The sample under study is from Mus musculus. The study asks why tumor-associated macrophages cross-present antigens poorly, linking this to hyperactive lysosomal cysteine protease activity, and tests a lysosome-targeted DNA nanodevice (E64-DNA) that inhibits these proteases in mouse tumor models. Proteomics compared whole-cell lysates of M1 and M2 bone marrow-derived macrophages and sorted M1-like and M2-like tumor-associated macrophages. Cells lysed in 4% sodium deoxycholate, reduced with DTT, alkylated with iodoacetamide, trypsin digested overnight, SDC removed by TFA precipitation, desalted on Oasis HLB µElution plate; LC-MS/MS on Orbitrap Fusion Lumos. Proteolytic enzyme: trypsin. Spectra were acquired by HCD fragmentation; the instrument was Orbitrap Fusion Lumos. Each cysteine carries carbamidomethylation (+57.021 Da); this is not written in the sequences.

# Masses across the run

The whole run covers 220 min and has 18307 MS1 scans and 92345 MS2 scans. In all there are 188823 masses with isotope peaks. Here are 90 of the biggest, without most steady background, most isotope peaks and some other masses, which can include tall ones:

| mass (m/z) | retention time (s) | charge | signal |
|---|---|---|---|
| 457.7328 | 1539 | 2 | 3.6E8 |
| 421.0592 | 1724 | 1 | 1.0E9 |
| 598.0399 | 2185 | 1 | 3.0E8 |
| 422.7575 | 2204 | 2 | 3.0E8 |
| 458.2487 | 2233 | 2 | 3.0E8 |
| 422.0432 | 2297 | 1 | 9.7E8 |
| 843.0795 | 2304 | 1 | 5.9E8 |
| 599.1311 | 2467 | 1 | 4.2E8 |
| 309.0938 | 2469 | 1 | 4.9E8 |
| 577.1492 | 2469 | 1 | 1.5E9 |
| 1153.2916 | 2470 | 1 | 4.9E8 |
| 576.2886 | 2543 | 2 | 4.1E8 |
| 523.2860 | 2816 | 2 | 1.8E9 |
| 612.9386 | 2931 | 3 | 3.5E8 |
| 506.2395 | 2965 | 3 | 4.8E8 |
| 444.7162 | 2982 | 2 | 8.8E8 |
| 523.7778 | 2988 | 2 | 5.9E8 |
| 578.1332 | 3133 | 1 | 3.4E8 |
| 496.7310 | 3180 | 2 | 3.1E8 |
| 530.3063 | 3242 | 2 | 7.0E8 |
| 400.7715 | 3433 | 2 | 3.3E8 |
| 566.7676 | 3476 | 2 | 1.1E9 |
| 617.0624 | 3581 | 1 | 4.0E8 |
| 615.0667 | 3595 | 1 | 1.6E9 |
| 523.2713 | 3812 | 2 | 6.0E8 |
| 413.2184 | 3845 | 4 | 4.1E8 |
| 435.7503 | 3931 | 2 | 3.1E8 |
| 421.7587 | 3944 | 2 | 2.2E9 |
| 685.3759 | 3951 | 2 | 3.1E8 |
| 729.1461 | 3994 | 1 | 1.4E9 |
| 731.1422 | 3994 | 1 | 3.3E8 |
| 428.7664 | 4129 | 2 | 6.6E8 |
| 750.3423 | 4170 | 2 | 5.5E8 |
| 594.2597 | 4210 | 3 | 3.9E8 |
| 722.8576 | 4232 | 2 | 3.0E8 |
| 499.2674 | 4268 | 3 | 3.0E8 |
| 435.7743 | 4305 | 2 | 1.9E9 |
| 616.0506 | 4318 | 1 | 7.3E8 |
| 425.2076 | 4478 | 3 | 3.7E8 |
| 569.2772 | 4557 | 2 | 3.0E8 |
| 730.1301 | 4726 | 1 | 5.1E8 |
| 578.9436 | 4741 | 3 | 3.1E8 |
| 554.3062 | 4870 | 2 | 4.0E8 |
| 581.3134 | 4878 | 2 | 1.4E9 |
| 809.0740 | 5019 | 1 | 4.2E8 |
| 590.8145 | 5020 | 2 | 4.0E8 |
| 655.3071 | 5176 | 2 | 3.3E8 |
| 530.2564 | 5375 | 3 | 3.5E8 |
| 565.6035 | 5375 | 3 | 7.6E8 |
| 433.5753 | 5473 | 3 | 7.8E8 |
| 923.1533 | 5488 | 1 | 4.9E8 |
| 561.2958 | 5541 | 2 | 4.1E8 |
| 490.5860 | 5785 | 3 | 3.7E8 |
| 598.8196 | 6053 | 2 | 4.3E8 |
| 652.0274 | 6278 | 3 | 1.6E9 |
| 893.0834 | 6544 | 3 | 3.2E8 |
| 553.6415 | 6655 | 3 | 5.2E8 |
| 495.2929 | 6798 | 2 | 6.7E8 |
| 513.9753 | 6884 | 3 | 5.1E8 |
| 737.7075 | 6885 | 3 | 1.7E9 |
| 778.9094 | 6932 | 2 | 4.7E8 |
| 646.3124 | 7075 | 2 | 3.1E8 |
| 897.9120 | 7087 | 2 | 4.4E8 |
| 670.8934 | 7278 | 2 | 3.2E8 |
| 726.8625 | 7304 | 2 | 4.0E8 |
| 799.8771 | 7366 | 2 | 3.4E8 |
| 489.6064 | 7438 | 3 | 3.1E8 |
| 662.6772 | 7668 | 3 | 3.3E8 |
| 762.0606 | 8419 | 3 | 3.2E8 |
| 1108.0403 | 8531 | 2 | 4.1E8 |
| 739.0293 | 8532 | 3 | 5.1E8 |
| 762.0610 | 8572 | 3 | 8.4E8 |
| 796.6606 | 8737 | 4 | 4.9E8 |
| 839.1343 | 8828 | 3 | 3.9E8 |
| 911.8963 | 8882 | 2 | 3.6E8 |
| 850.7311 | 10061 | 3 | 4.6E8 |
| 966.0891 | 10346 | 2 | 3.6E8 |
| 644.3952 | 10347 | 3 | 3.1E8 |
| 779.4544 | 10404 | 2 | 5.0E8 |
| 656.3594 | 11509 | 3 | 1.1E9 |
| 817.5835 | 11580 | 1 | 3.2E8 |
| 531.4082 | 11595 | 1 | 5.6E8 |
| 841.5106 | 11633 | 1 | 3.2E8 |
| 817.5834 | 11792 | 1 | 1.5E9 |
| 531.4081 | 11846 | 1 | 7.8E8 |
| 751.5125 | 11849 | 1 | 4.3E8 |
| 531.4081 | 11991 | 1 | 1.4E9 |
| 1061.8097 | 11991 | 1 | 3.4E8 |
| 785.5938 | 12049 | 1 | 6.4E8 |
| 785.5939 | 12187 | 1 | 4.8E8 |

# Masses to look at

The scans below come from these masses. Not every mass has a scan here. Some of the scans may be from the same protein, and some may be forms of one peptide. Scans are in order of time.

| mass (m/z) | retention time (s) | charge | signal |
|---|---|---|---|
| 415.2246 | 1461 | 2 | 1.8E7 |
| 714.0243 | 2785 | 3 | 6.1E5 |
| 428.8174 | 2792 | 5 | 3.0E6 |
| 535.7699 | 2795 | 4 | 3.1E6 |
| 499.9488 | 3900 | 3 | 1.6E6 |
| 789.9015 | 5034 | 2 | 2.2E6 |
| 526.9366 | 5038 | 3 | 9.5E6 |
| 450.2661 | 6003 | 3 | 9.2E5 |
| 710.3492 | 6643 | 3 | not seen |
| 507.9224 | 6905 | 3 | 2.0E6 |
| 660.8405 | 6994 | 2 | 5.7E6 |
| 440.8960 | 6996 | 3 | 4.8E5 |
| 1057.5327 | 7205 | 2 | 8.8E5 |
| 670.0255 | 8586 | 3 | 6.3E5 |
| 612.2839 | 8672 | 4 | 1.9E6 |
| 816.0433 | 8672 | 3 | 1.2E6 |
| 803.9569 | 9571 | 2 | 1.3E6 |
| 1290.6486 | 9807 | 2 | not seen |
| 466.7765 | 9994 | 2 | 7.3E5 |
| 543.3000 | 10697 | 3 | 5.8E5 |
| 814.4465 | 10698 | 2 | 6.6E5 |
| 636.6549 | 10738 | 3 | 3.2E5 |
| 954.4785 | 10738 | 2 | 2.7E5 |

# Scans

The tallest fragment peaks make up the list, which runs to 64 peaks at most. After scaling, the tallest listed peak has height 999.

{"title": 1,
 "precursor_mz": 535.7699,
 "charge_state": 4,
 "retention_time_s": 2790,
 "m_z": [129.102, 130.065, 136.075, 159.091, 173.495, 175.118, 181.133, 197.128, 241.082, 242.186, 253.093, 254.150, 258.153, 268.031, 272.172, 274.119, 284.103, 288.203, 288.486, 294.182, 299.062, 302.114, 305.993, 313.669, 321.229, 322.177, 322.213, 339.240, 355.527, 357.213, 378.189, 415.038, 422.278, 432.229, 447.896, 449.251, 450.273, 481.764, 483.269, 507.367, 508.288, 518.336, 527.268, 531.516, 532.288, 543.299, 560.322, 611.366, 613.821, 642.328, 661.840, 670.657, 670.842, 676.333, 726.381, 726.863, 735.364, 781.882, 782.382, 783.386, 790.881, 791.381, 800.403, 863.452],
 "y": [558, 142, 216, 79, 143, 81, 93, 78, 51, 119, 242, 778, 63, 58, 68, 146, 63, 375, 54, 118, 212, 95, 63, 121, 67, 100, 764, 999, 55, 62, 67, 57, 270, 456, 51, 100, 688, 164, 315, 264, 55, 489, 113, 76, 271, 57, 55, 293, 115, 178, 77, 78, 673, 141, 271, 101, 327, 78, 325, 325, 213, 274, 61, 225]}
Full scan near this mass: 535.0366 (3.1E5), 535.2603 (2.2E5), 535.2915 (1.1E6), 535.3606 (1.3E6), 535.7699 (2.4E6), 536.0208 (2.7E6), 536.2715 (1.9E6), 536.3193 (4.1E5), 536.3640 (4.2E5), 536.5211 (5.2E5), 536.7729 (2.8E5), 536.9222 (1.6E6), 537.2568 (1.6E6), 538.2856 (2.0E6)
Ion assignments:
136.075 imm Y
159.091 imm W
175.118 y1
242.186 b2
272.172 y2
288.486 y7^3+
357.213 b3
432.229 y7^2+
481.764 y8^2+
483.269 y4
531.516 prec-NH3^4+
532.288 y9^2+
543.299 b4
611.366 y5
613.821 y10^2+
642.328 y11^2+
661.840 y12-H2O^2+
670.842 y12^2+
676.333 y17^3+
735.364 y13^2+
782.382 b6-H2O
783.386 b6-H2O isotope
790.881 y14-NH3^2+
791.381 y14-NH3^2+ isotope
800.403 b6
863.452 y7
What it could be:
* LKDWQEGGYTVHDKPNPR - 99%
Source protein: Long-chain-fatty-acid--CoA ligase 4 (Acsl4, Q9QUJ7)

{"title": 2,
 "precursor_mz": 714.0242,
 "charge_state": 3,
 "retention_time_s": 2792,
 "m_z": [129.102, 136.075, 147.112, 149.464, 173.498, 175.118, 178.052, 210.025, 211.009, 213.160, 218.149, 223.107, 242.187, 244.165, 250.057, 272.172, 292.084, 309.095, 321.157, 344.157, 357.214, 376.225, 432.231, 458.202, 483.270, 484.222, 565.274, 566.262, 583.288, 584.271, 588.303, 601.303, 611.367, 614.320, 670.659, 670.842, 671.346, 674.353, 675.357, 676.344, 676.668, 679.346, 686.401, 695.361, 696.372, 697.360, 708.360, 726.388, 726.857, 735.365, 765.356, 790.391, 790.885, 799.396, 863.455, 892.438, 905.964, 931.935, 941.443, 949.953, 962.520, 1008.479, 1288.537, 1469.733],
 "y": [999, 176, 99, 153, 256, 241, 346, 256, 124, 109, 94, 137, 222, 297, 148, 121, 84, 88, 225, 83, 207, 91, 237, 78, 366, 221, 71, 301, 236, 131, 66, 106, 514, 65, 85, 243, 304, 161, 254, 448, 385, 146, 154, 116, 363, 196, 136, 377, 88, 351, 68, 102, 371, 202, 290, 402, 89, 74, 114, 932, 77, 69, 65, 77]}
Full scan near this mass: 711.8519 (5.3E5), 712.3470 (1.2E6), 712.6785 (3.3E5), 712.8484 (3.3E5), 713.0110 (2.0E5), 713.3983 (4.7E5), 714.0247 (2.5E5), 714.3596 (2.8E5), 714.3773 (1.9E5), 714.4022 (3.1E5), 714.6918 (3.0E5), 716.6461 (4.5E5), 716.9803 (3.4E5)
Same neutral mass as scan 1, at another charge and at about the same time. Recurring here: that scan's y1, y2, y4, y5, y7, y7^2+, y12^2+ and y13^2+.
Ion assignments:
136.075 imm Y
175.118 y1
242.187 b2
272.172 y2
357.214 b3
432.231 y7^2+
483.270 y4
611.367 y5
670.842 y12^2+
671.346 b5
708.360 prec-NH3^3+
726.388 y6
726.857 y13-NH3^2+
735.365 y13^2+
765.356 b13^2+
790.391 y14-H2O^2+
790.885 y14-NH3^2+
799.396 y14^2+
863.455 y7
892.438 y15^2+
941.443 y16-NH3^2+
949.953 y16^2+
962.520 y8
1469.733 y13
What it could be:
* LKDWQEGGYTVHDKPNPR - 99%
Source protein: Long-chain-fatty-acid--CoA ligase 4 (Acsl4, Q9QUJ7)

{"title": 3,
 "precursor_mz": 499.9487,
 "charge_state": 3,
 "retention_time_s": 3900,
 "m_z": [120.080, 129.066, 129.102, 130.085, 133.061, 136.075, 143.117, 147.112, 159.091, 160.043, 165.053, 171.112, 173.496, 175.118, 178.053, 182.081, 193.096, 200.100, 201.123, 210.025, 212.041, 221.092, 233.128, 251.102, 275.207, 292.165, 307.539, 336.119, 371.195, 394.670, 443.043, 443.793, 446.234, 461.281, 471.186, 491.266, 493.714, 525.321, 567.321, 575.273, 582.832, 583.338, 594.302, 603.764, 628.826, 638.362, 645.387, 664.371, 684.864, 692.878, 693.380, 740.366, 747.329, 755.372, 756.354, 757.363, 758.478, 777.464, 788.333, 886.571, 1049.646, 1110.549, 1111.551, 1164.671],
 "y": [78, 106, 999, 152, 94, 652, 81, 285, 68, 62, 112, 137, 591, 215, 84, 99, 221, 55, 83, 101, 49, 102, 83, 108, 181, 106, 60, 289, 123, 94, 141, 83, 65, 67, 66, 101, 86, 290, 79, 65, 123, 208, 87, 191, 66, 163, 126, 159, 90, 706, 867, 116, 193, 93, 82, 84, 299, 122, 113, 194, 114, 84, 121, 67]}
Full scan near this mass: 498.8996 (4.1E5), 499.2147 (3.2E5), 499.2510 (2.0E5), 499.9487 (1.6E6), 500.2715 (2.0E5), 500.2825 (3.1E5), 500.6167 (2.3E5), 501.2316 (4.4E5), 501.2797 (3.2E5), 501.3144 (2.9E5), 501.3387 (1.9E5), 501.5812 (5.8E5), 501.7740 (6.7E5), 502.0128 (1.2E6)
Ion assignments:
129.102 y1-H2O
130.085 y1-NH3
136.075 imm Y
143.117 a2
147.112 y1
171.112 b2
275.207 y2
336.119 int GYD
371.195 int LEQ
443.793 y7^2+
525.321 y8^2+
582.832 y9^2+
645.387 y5
664.371 y10^2+
692.878 y11^2+
693.380 y11^2+ isotope
740.366 b6
758.478 y6
886.571 y7
1049.646 y8
1110.549 b9
1164.671 y9
What it could be:
* IGYDYKLEQIKK - 99%
Source protein: Long-chain-fatty-acid--CoA ligase 4 (Acsl4, Q9QUJ7)

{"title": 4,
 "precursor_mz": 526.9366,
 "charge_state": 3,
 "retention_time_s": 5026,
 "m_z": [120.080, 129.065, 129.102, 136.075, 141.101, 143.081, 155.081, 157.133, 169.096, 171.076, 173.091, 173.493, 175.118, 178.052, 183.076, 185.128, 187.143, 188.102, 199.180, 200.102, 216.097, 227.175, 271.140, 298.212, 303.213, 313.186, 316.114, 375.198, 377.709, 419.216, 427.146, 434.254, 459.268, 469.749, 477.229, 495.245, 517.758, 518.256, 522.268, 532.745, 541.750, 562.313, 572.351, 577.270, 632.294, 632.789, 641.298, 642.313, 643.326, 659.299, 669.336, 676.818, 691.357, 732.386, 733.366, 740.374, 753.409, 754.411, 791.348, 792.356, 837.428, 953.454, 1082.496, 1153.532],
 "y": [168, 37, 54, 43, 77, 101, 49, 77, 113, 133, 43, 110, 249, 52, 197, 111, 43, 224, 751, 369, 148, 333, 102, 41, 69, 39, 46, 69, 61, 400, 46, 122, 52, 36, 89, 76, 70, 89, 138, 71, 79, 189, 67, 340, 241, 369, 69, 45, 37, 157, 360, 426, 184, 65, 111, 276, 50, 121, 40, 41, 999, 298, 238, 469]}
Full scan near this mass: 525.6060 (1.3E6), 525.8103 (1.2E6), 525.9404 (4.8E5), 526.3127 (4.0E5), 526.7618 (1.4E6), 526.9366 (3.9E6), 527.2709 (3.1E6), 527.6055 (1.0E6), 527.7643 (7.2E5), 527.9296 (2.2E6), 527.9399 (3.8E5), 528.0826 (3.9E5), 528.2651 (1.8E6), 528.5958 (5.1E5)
Ion assignments:
120.080 imm F
157.133 int LA-CO
175.118 y1
185.128 int LA
199.180 a2
200.102 int AQ
227.175 b2
271.140 int AQA
298.212 b3
303.213 y2
313.186 int LAQ
316.114 int AED
434.254 y3
477.229 y7^2+
532.745 y8-H2O^2+
541.750 y8^2+
562.313 y4
577.270 y9^2+
632.294 y10-H2O^2+
632.789 y10-NH3^2+
641.298 y10^2+
676.818 y11^2+
691.357 y5
733.366 y12^2+
953.454 y7
1082.496 y8
1153.532 y9
What it could be:
* LLAQAEDFEQMKR - 99%
Source protein: V-type proton ATPase subunit d 2 (Atp6v0d2, Q80SY3)

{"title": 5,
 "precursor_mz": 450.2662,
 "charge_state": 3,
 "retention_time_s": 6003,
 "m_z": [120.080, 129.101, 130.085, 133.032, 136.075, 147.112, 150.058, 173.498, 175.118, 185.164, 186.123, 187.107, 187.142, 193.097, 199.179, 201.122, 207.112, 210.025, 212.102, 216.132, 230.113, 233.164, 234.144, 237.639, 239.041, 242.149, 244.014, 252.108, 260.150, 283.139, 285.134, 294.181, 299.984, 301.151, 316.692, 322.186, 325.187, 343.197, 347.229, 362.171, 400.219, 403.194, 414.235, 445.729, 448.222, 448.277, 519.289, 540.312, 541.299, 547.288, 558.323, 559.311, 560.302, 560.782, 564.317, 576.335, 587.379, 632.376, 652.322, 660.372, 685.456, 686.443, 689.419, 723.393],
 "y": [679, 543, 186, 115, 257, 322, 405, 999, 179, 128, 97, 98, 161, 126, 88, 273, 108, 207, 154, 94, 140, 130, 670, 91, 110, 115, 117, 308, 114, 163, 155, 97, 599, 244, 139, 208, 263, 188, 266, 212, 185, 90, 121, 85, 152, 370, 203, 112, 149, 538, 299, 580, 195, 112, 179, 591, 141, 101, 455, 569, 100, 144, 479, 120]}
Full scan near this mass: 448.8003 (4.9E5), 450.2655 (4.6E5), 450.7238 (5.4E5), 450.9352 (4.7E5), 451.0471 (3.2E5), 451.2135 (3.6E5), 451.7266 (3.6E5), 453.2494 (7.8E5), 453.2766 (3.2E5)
Ion assignments:
120.080 imm F
129.101 y1-H2O
130.085 y1-NH3
147.112 y1
186.123 b2
201.122 int IS
212.102 int QT-H2O
216.132 y2-H2O
230.113 int QT
234.144 y2
242.149 int IQ
283.139 b3-H2O
301.151 b3
343.197 int KDV
347.229 y3
362.171 int DVF
400.219 b4
448.277 y4
519.289 a5
547.288 b5
558.323 b10^2+
559.311 y5-NH3
576.335 y5
632.376 a6
660.372 b6
689.419 y6
What it could be:
* GKDVFIIQTISK - 99%
Source protein: Phosphoribosyl pyrophosphate synthase-associated protein 2 (Prpsap2, Q8R574)

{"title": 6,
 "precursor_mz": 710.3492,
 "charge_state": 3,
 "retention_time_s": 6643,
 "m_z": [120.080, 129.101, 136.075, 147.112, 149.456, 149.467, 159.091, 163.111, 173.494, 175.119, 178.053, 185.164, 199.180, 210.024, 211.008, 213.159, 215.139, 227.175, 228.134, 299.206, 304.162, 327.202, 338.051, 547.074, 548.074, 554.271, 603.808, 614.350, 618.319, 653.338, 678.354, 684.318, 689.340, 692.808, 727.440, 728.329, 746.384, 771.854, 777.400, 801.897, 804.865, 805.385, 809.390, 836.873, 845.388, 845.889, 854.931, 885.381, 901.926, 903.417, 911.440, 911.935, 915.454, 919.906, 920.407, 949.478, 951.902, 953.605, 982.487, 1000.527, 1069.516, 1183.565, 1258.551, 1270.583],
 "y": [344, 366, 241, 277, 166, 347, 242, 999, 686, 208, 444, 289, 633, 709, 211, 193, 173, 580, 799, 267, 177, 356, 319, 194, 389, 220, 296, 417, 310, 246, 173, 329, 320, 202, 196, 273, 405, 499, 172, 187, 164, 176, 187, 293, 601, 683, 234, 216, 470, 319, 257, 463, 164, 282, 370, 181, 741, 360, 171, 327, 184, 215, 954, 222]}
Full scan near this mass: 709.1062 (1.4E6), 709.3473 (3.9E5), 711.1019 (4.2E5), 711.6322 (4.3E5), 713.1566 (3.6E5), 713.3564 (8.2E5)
Ion assignments:
120.080 imm F
129.101 y1-H2O
147.112 y1
228.134 b3
327.202 b4
692.808 y12^2+
728.329 y13^2+
771.854 y14^2+
836.873 y15-NH3^2+
845.388 y15^2+
845.889 y15^2+ isotope
901.926 y16^2+
982.487 y8
1069.516 y9
1183.565 y10
1270.583 y11
What it could be:
* GGLVLFSANSNSSCMELSKK - 99%
Source protein: Phosphoribosyl pyrophosphate synthase-associated protein 2 (Prpsap2, Q8R574)

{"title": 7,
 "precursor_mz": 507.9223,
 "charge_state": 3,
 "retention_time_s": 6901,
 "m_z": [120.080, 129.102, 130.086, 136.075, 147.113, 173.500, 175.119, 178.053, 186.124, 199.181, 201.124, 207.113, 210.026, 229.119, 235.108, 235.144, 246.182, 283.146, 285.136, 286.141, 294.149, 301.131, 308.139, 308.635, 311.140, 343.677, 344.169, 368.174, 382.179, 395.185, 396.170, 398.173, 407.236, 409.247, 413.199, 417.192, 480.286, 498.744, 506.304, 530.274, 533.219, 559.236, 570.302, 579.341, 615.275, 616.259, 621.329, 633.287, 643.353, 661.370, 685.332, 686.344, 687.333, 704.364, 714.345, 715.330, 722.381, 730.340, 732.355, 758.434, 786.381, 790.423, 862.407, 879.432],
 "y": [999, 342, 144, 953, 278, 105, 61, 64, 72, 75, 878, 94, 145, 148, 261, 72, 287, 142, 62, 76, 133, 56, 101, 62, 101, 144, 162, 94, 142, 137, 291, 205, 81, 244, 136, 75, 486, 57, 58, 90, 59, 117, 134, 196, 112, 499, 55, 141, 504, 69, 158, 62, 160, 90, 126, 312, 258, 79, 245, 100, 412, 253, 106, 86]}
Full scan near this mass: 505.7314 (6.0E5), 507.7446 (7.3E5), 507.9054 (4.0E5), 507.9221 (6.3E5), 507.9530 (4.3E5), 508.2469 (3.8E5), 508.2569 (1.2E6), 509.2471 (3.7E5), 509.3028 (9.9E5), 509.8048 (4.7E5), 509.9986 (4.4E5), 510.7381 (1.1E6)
Ion assignments:
120.080 imm F
130.086 y1-NH3
136.075 imm Y
147.113 y1
235.108 int YA
246.182 y2
283.146 int FY-CO
285.136 int FH
301.131 int HY
308.139 b5-H2O^2+
308.635 b5-NH3^2+
311.140 int FY
382.179 int FYA
395.185 b3-H2O
396.170 b3-NH3
398.173 int YAY
409.247 y3
413.199 b3
480.286 y4
559.236 b4-NH3
615.275 b5-H2O
616.259 b5-NH3
633.287 b5
643.353 y5
704.364 a6
714.345 b6-H2O
715.330 b6-NH3
732.355 b6
790.423 y6
862.407 b7-NH3
879.432 b7
What it could be:
* QFHYGVFYAYVK - 99%
Source protein: V-type proton ATPase subunit d 2 (Atp6v0d2, Q80SY3)

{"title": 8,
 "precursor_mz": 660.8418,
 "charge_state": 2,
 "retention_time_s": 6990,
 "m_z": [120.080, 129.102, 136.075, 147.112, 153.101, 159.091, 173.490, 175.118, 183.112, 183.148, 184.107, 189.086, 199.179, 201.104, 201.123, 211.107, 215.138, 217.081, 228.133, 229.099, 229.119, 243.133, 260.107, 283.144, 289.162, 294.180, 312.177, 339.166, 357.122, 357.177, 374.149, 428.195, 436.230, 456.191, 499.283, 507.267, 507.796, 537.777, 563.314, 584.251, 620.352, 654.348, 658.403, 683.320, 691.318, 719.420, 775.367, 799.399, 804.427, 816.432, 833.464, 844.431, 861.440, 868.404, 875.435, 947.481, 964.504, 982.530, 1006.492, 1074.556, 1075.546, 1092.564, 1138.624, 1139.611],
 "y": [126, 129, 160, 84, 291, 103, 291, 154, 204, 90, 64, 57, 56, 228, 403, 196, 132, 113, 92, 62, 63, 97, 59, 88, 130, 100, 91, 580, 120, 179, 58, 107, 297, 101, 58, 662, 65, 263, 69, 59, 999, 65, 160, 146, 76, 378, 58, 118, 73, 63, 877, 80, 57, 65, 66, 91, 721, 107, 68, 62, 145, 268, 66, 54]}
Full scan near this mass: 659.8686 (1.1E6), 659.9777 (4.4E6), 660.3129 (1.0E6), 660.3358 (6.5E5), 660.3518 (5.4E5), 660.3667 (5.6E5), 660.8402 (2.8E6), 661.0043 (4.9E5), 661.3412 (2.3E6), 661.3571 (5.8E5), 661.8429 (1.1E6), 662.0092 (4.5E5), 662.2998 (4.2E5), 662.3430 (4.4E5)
Ion assignments:
120.080 imm F
175.118 y1
201.123 a2
211.107 b2-H2O
228.133 int VQ
229.119 b2
260.107 int QM
289.162 y2
339.166 b3-H2O
357.177 b3
374.149 int QMN
436.230 y3
507.267 y4
584.251 b5-H2O
620.352 y5
683.320 b6-H2O
719.420 y6
816.432 y7-NH3
833.464 y7
947.481 y8-NH3
964.504 y8
1092.564 y9
What it could be:
* EVQMNVLAFNR - 99%
Source protein: V-type proton ATPase subunit d 2 (Atp6v0d2, Q80SY3)

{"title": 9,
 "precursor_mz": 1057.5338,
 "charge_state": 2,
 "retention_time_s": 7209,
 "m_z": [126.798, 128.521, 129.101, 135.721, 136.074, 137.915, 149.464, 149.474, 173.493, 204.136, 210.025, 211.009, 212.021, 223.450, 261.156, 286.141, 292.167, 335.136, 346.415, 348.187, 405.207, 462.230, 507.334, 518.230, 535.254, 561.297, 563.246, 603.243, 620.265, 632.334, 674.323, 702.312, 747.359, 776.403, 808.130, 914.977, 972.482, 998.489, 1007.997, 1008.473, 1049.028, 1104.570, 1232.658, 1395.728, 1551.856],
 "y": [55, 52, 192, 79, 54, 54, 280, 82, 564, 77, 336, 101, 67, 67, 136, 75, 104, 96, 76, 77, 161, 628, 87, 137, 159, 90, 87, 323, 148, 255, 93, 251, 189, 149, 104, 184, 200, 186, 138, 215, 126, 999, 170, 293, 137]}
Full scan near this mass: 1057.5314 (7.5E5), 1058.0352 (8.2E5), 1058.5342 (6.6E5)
Ion assignments:
129.101 y1-H2O
136.074 imm Y
204.136 y2
261.156 y3
286.141 b3
292.167 int YK
335.136 int NYG
348.187 y4
405.207 y5
462.230 y6
535.254 a5
561.297 y7
563.246 b5
603.243 b6-NH3
620.265 b6
632.334 y8
702.312 b7-NH3
747.359 y9
776.403 y16^2+
914.977 y18^2+
972.482 y19^2+
1007.997 y20^2+
1049.028 prec-NH3^2+
1104.570 y12
1232.658 y13
1395.728 y14
What it could be:
* VADNYGVYKPLFDAVGGSGGK - 99%
Source protein: V-type proton ATPase subunit d 2 (Atp6v0d2, Q80SY3)

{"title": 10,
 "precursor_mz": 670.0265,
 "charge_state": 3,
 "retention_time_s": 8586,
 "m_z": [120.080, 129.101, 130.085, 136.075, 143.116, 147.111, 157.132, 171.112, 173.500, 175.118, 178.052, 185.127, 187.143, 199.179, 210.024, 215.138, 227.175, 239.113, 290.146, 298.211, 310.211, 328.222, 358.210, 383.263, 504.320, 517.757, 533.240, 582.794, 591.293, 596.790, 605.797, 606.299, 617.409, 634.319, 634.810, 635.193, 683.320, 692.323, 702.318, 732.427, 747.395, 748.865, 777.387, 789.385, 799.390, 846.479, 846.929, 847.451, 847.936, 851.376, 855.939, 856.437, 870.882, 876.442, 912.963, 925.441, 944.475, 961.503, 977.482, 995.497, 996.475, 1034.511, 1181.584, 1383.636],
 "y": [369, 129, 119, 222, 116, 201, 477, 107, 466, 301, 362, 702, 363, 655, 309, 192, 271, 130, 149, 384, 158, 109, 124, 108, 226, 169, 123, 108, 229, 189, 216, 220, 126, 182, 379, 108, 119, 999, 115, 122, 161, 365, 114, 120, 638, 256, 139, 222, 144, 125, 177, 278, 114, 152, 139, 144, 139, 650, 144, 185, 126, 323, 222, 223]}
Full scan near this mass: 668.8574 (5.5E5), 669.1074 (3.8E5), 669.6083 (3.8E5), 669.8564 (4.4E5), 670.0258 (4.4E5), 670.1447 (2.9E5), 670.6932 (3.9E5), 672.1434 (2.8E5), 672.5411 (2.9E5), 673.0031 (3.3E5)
Ion assignments:
120.080 imm F
157.132 a2
175.118 y1
185.127 b2
187.143 int IT-CO
199.179 int LI-CO
215.138 int IT
227.175 int LI
290.146 y2
298.211 b3
310.211 int IIT-H2O
328.222 int IIT
517.757 y9^2+
591.293 y10^2+
634.319 y5
634.810 y11^2+
683.320 y12-H2O^2+
692.323 y12^2+
747.395 y6
748.865 y13^2+
799.390 y14^2+
846.929 y15-H2O^2+
855.939 y15^2+
856.437 y15^2+ isotope
876.442 y7
977.482 y8
1034.511 y9
1181.584 y10
1383.636 y12
What it could be:
* ALIITLN[Deamidated]SFGTELSKEDR - 99%
Source protein: V-type proton ATPase subunit d 2 (Atp6v0d2, Q80SY3)

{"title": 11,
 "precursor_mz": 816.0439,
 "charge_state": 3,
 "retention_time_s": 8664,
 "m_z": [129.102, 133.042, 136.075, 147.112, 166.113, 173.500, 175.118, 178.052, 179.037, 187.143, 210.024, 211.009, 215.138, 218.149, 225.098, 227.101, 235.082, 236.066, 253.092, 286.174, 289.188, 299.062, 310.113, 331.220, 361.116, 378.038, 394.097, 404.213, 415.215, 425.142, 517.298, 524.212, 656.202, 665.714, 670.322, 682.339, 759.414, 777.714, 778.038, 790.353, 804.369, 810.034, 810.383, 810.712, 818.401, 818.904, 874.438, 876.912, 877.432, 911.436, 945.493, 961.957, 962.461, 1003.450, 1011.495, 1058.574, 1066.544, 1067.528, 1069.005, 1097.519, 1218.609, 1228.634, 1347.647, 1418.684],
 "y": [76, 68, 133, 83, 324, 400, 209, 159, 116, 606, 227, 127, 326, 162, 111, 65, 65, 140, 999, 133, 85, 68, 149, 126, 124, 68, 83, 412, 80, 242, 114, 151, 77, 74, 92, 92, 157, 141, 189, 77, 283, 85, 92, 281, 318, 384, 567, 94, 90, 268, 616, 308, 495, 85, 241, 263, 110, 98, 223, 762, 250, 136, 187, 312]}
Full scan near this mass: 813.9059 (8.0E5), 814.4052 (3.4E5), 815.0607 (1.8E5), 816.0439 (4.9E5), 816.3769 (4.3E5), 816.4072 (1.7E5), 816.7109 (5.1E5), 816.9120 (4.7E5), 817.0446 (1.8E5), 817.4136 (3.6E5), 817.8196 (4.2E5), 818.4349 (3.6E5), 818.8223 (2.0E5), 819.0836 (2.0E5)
Ion assignments:
133.042 imm C(cam)
166.113 y2^2+
175.118 y1
225.098 a2
235.082 b2-H2O
253.092 b2
310.113 b3
331.220 y2
425.142 b4
524.212 b5
810.034 prec-H2O^3+
818.401 y13^2+
818.904 y13^2+ isotope
911.436 y15^2+
961.957 y16^2+
962.461 y16^2+ isotope
1011.495 y17^2+
1069.005 y18^2+
1097.519 y19^2+
1228.634 y10-NH3
What it could be:
* DHGDVTADVMCPILEFEADRR - 90%
Source protein: V-type proton ATPase subunit d 2 (Atp6v0d2, Q80SY3)

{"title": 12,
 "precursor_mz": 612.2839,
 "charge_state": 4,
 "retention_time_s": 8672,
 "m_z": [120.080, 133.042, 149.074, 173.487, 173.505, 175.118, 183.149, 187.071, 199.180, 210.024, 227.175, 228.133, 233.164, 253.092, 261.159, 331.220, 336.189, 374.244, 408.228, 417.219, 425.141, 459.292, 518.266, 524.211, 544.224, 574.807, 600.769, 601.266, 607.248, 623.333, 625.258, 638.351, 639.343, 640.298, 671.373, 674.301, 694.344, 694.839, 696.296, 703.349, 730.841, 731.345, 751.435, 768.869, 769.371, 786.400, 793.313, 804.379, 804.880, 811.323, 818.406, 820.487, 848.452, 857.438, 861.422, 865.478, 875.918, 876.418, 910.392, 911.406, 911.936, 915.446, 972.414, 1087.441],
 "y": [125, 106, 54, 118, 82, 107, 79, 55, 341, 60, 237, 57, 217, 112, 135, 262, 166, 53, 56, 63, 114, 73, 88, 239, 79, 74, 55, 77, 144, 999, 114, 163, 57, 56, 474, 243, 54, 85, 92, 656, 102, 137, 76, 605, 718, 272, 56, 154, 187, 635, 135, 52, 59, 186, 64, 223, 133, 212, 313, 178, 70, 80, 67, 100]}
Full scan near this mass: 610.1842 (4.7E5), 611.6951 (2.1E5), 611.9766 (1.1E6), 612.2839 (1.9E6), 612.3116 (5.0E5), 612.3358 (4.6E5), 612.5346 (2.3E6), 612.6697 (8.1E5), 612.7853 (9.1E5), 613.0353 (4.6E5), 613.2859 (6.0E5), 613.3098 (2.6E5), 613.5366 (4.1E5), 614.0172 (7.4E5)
The same neutral mass as scan 11, in a different charge state and at about the same time. Shared peaks include that scan's b2, b4, b5, y1, y2 and y13^2+.
Ion assignments:
120.080 imm F
133.042 imm C(cam)
175.118 y1
187.071 int AD
253.092 b2
331.220 y2
425.141 b4
518.266 y8^2+
524.211 b5
574.807 y9^2+
607.248 b6-H2O
623.333 y10^2+
625.258 b6
694.344 y11-H2O^2+
694.839 y11-NH3^2+
696.296 b7
703.349 y11^2+
768.869 y12^2+
769.371 y12^2+ isotope
793.313 b8-H2O
811.323 b8
818.406 y13^2+
875.918 y14^2+
876.418 y14^2+ isotope
910.392 b9
What it could be:
* DHGDVTADVMCPILEFEADRR - 99%
Source protein: V-type proton ATPase subunit d 2 (Atp6v0d2, Q80SY3)
Another precursor seems to contribute: LLGPDAAINLADPDGALAK (3+), giving b2 227.175, y5 459.292, b7 638.351, y7 671.373, b8 751.435, y8 786.400, y9 857.438, b9 865.478

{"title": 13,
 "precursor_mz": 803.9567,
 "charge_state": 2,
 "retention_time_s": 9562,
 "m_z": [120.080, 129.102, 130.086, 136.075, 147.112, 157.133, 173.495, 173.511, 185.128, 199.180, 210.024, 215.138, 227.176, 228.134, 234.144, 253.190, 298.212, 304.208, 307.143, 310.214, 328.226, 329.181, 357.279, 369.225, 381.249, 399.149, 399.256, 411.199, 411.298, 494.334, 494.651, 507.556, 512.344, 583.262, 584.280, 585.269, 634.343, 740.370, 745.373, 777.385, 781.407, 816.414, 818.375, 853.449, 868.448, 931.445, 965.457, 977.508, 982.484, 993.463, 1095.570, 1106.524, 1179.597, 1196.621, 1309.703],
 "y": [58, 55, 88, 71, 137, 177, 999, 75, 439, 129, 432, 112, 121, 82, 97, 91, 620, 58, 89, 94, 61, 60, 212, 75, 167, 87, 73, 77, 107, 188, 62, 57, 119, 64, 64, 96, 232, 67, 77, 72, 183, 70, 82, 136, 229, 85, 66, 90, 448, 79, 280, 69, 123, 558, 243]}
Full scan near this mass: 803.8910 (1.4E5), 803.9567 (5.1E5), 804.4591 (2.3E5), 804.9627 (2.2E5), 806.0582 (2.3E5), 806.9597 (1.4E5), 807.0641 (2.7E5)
Against scan 10, the neutral mass is about 401.16 Da lighter. The peaks in common include scan 10's b2 and b3. Shifted by that mass: scan 10's y12 to 982.484 (y9 here).
Ion assignments:
120.080 imm F
129.102 y1-H2O
130.086 y1-NH3
147.112 y1
157.133 a2
185.128 b2
199.180 int LI-CO
215.138 int IT
227.176 int LI
228.134 int LN
234.144 y2
298.212 b3
329.181 int TLN
411.298 b4
494.334 b5-H2O
512.344 b5
634.343 y6
781.407 y7
868.448 y8
965.457 y9-NH3
982.484 y9
1095.570 y10
1179.597 y11-NH3
1196.621 y11
1309.703 y12
What it could be:
* ALIITLNSFGTELSK - 99%
Source protein: V-type proton ATPase subunit d 2 (Atp6v0d2, Q80SY3)

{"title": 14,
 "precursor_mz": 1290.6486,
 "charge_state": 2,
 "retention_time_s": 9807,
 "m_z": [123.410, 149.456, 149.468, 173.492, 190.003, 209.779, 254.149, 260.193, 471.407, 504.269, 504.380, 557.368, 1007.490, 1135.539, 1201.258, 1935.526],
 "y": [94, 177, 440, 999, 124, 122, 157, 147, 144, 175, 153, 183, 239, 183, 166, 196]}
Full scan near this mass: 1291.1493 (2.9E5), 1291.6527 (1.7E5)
Ion assignments:
254.149 b3-H2O
260.193 y2
504.269 y4
1007.490 y8
1135.539 y9
What it could be:
* ASLLTQQDYVNLVQCETLEDLK - 60%
Source protein: V-type proton ATPase subunit d 2 (Atp6v0d2, Q80SY3), if the peptide is right

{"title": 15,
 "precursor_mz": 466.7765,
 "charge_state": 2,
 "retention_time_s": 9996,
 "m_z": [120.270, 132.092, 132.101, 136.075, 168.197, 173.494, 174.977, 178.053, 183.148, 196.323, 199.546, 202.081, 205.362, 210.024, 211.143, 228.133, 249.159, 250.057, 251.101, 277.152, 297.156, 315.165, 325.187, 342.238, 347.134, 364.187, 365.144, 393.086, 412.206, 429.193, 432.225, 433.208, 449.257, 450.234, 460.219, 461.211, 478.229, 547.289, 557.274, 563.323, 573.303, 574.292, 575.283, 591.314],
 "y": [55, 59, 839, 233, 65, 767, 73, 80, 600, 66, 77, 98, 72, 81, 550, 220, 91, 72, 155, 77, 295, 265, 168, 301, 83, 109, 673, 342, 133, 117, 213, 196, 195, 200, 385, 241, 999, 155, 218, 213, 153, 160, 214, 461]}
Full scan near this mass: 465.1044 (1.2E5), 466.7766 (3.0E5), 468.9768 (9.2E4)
Ion assignments:
132.101 y1
136.075 imm Y
183.148 int IP-CO
202.081 int NS
211.143 int IP
228.133 b2
249.159 int YI-CO
251.101 int SY
277.152 int YI
297.156 b3-H2O
315.165 b3
342.238 y3
347.134 int NSY-H2O
364.187 int SYI
365.144 int NSY
450.234 a4
460.219 b4-H2O
478.229 b4
573.303 b5-H2O
574.292 b5-NH3
591.314 b5
What it could be:
* INSYIPIL - 99%
Source protein: V-type proton ATPase subunit d 2 (Atp6v0d2, Q80SY3)

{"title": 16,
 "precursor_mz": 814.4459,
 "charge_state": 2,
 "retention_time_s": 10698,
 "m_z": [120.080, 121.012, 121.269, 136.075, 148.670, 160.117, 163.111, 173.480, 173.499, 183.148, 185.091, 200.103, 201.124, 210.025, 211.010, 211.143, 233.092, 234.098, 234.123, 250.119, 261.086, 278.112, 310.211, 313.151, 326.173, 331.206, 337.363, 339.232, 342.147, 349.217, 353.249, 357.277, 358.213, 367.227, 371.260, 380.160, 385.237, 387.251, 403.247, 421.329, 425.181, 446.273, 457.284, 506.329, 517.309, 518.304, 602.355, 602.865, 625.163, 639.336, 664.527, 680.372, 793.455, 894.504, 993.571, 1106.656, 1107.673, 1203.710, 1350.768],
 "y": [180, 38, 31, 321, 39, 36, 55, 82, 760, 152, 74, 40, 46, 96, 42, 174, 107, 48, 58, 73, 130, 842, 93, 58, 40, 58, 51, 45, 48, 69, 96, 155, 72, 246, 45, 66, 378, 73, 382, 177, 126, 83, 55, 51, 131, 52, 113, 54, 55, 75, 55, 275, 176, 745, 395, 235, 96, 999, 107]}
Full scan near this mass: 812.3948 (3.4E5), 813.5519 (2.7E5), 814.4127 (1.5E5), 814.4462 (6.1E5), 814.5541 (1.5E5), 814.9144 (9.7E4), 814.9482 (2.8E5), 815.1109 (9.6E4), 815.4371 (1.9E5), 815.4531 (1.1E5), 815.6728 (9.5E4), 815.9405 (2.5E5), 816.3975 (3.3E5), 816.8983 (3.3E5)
Ion assignments:
120.080 imm F
136.075 imm Y
183.148 int PL-CO
201.124 int VT
211.143 int PL
250.119 a2
261.086 b2-NH3
278.112 b2
310.211 int PLV
358.213 int FPL
425.181 b3
446.273 y4
457.284 int FPLV
517.309 y5
602.355 y11^2+
680.372 y6
793.455 y7
894.504 y8
993.571 y9
1106.656 y10
1203.710 y11
1350.768 y12
What it could be:
* YNFPLVTLYATLGR - 99%
Source protein: Long-chain-fatty-acid--CoA ligase 4 (Acsl4, Q9QUJ7)

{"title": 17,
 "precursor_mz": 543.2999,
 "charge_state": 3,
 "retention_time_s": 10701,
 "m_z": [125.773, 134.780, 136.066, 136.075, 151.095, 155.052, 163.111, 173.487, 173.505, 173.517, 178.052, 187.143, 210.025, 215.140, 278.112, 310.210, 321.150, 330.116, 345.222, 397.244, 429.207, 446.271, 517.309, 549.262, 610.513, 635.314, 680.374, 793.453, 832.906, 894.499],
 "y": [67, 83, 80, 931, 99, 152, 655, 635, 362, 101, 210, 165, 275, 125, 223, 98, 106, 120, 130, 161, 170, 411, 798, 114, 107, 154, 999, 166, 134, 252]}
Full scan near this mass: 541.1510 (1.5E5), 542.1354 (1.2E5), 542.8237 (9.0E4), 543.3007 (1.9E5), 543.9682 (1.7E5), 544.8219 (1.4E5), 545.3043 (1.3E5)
Same neutral mass as scan 16, at another charge and at about the same time. The peaks in common include scan 16's b2, y4, y5, y6, y7 and y8.
Ion assignments:
136.075 imm Y
187.143 int TL-CO
215.140 int TL
278.112 b2
310.210 int PLV
345.222 y3
446.271 y4
517.309 y5
635.314 b5
680.374 y6
793.453 y7
894.499 y8
What it could be:
* YNFPLVTLYATLGR - 99%
Source protein: Long-chain-fatty-acid--CoA ligase 4 (Acsl4, Q9QUJ7)

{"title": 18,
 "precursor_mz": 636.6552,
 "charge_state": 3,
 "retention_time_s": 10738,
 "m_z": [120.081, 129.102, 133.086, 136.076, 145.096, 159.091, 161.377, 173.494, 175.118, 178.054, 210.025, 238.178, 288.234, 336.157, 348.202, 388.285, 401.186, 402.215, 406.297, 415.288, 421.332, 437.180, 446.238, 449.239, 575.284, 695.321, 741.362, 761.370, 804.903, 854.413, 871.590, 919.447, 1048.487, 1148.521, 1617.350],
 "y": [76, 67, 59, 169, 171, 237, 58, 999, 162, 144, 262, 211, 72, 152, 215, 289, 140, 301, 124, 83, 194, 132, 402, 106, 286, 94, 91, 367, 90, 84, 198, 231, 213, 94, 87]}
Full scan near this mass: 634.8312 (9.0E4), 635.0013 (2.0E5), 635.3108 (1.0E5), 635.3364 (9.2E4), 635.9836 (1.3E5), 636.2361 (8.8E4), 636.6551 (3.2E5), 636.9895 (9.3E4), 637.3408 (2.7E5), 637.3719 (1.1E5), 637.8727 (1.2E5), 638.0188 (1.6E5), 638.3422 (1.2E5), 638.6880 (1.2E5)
Ion assignments:
136.076 imm Y
145.096 a2
159.091 imm W
175.118 y1
336.157 b3
446.238 y4
449.239 b4
575.284 y5
761.370 y6
1048.487 y9
What it could be:
* TAYILQAVESAWEGVDR - 90%
Source protein: Activating signal cointegrator 1 complex subunit 2 (Ascc2, Q91WR3)

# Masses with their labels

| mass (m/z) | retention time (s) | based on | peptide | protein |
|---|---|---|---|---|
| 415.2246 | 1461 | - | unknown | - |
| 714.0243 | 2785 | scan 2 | LKDWQEGGYTVHDKPNPR | Acsl4 |
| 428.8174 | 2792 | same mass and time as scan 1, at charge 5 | LKDWQEGGYTVHDKPNPR | Acsl4 |
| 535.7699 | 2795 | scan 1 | LKDWQEGGYTVHDKPNPR | Acsl4 |
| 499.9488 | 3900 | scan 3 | IGYDYKLEQIKK | Acsl4 |
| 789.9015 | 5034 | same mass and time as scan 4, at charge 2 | LLAQAEDFEQMKR | Atp6v0d2 |
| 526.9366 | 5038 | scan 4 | LLAQAEDFEQMKR | Atp6v0d2 |
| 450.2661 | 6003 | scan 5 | GKDVFIIQTISK | Prpsap2 |
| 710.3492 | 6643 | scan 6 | GGLVLFSANSNSSCMELSKK | Prpsap2 |
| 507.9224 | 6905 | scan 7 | QFHYGVFYAYVK | Atp6v0d2 |
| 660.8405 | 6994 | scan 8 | EVQMNVLAFNR | Atp6v0d2 |
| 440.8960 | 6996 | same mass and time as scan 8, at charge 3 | EVQMNVLAFNR | Atp6v0d2 |
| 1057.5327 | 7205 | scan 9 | VADNYGVYKPLFDAVGGSGGK | Atp6v0d2 |
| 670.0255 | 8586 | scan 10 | ALIITLN[Deamidated]SFGTELSKEDR | Atp6v0d2 |
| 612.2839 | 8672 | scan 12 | DHGDVTADVMCPILEFEADRR | Atp6v0d2 |
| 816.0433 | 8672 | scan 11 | DHGDVTADVMCPILEFEADRR | Atp6v0d2 |
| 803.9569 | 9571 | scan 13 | ALIITLNSFGTELSK | Atp6v0d2 |
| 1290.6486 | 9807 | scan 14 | ASLLTQQDYVNLVQCETLEDLK (uncertain) | Atp6v0d2, if the peptide is right |
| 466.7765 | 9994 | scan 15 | INSYIPIL | Atp6v0d2 |
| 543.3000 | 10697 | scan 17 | YNFPLVTLYATLGR | Acsl4 |
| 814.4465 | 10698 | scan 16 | YNFPLVTLYATLGR | Acsl4 |
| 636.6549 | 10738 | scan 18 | TAYILQAVESAWEGVDR | Ascc2 |
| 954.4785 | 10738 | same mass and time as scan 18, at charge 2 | TAYILQAVESAWEGVDR | Ascc2 |

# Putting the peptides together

- Scans 1, 2, 3, 16 and 17: 3 peptides of Long-chain-fatty-acid--CoA ligase 4 (Acsl4, Q9QUJ7). These scans cover residues 173-186, 402-413 and 499-516 of its 711 residues.
- Scans 4, 7, 8, 9, 10, 11, 12, 13 and 15: 8 peptides of V-type proton ATPase subunit d 2 (Atp6v0d2, Q80SY3). These scans cover residues 199-237, 254-287, 297-319 and 343-350 of its 350 residues. Scan 14 may belong here too.
- Scans 5 and 6: 2 peptides of Phosphoribosyl pyrophosphate synthase-associated protein 2 (Prpsap2, Q8R574). These scans cover residues 18-37 and 69-80 of its 369 residues.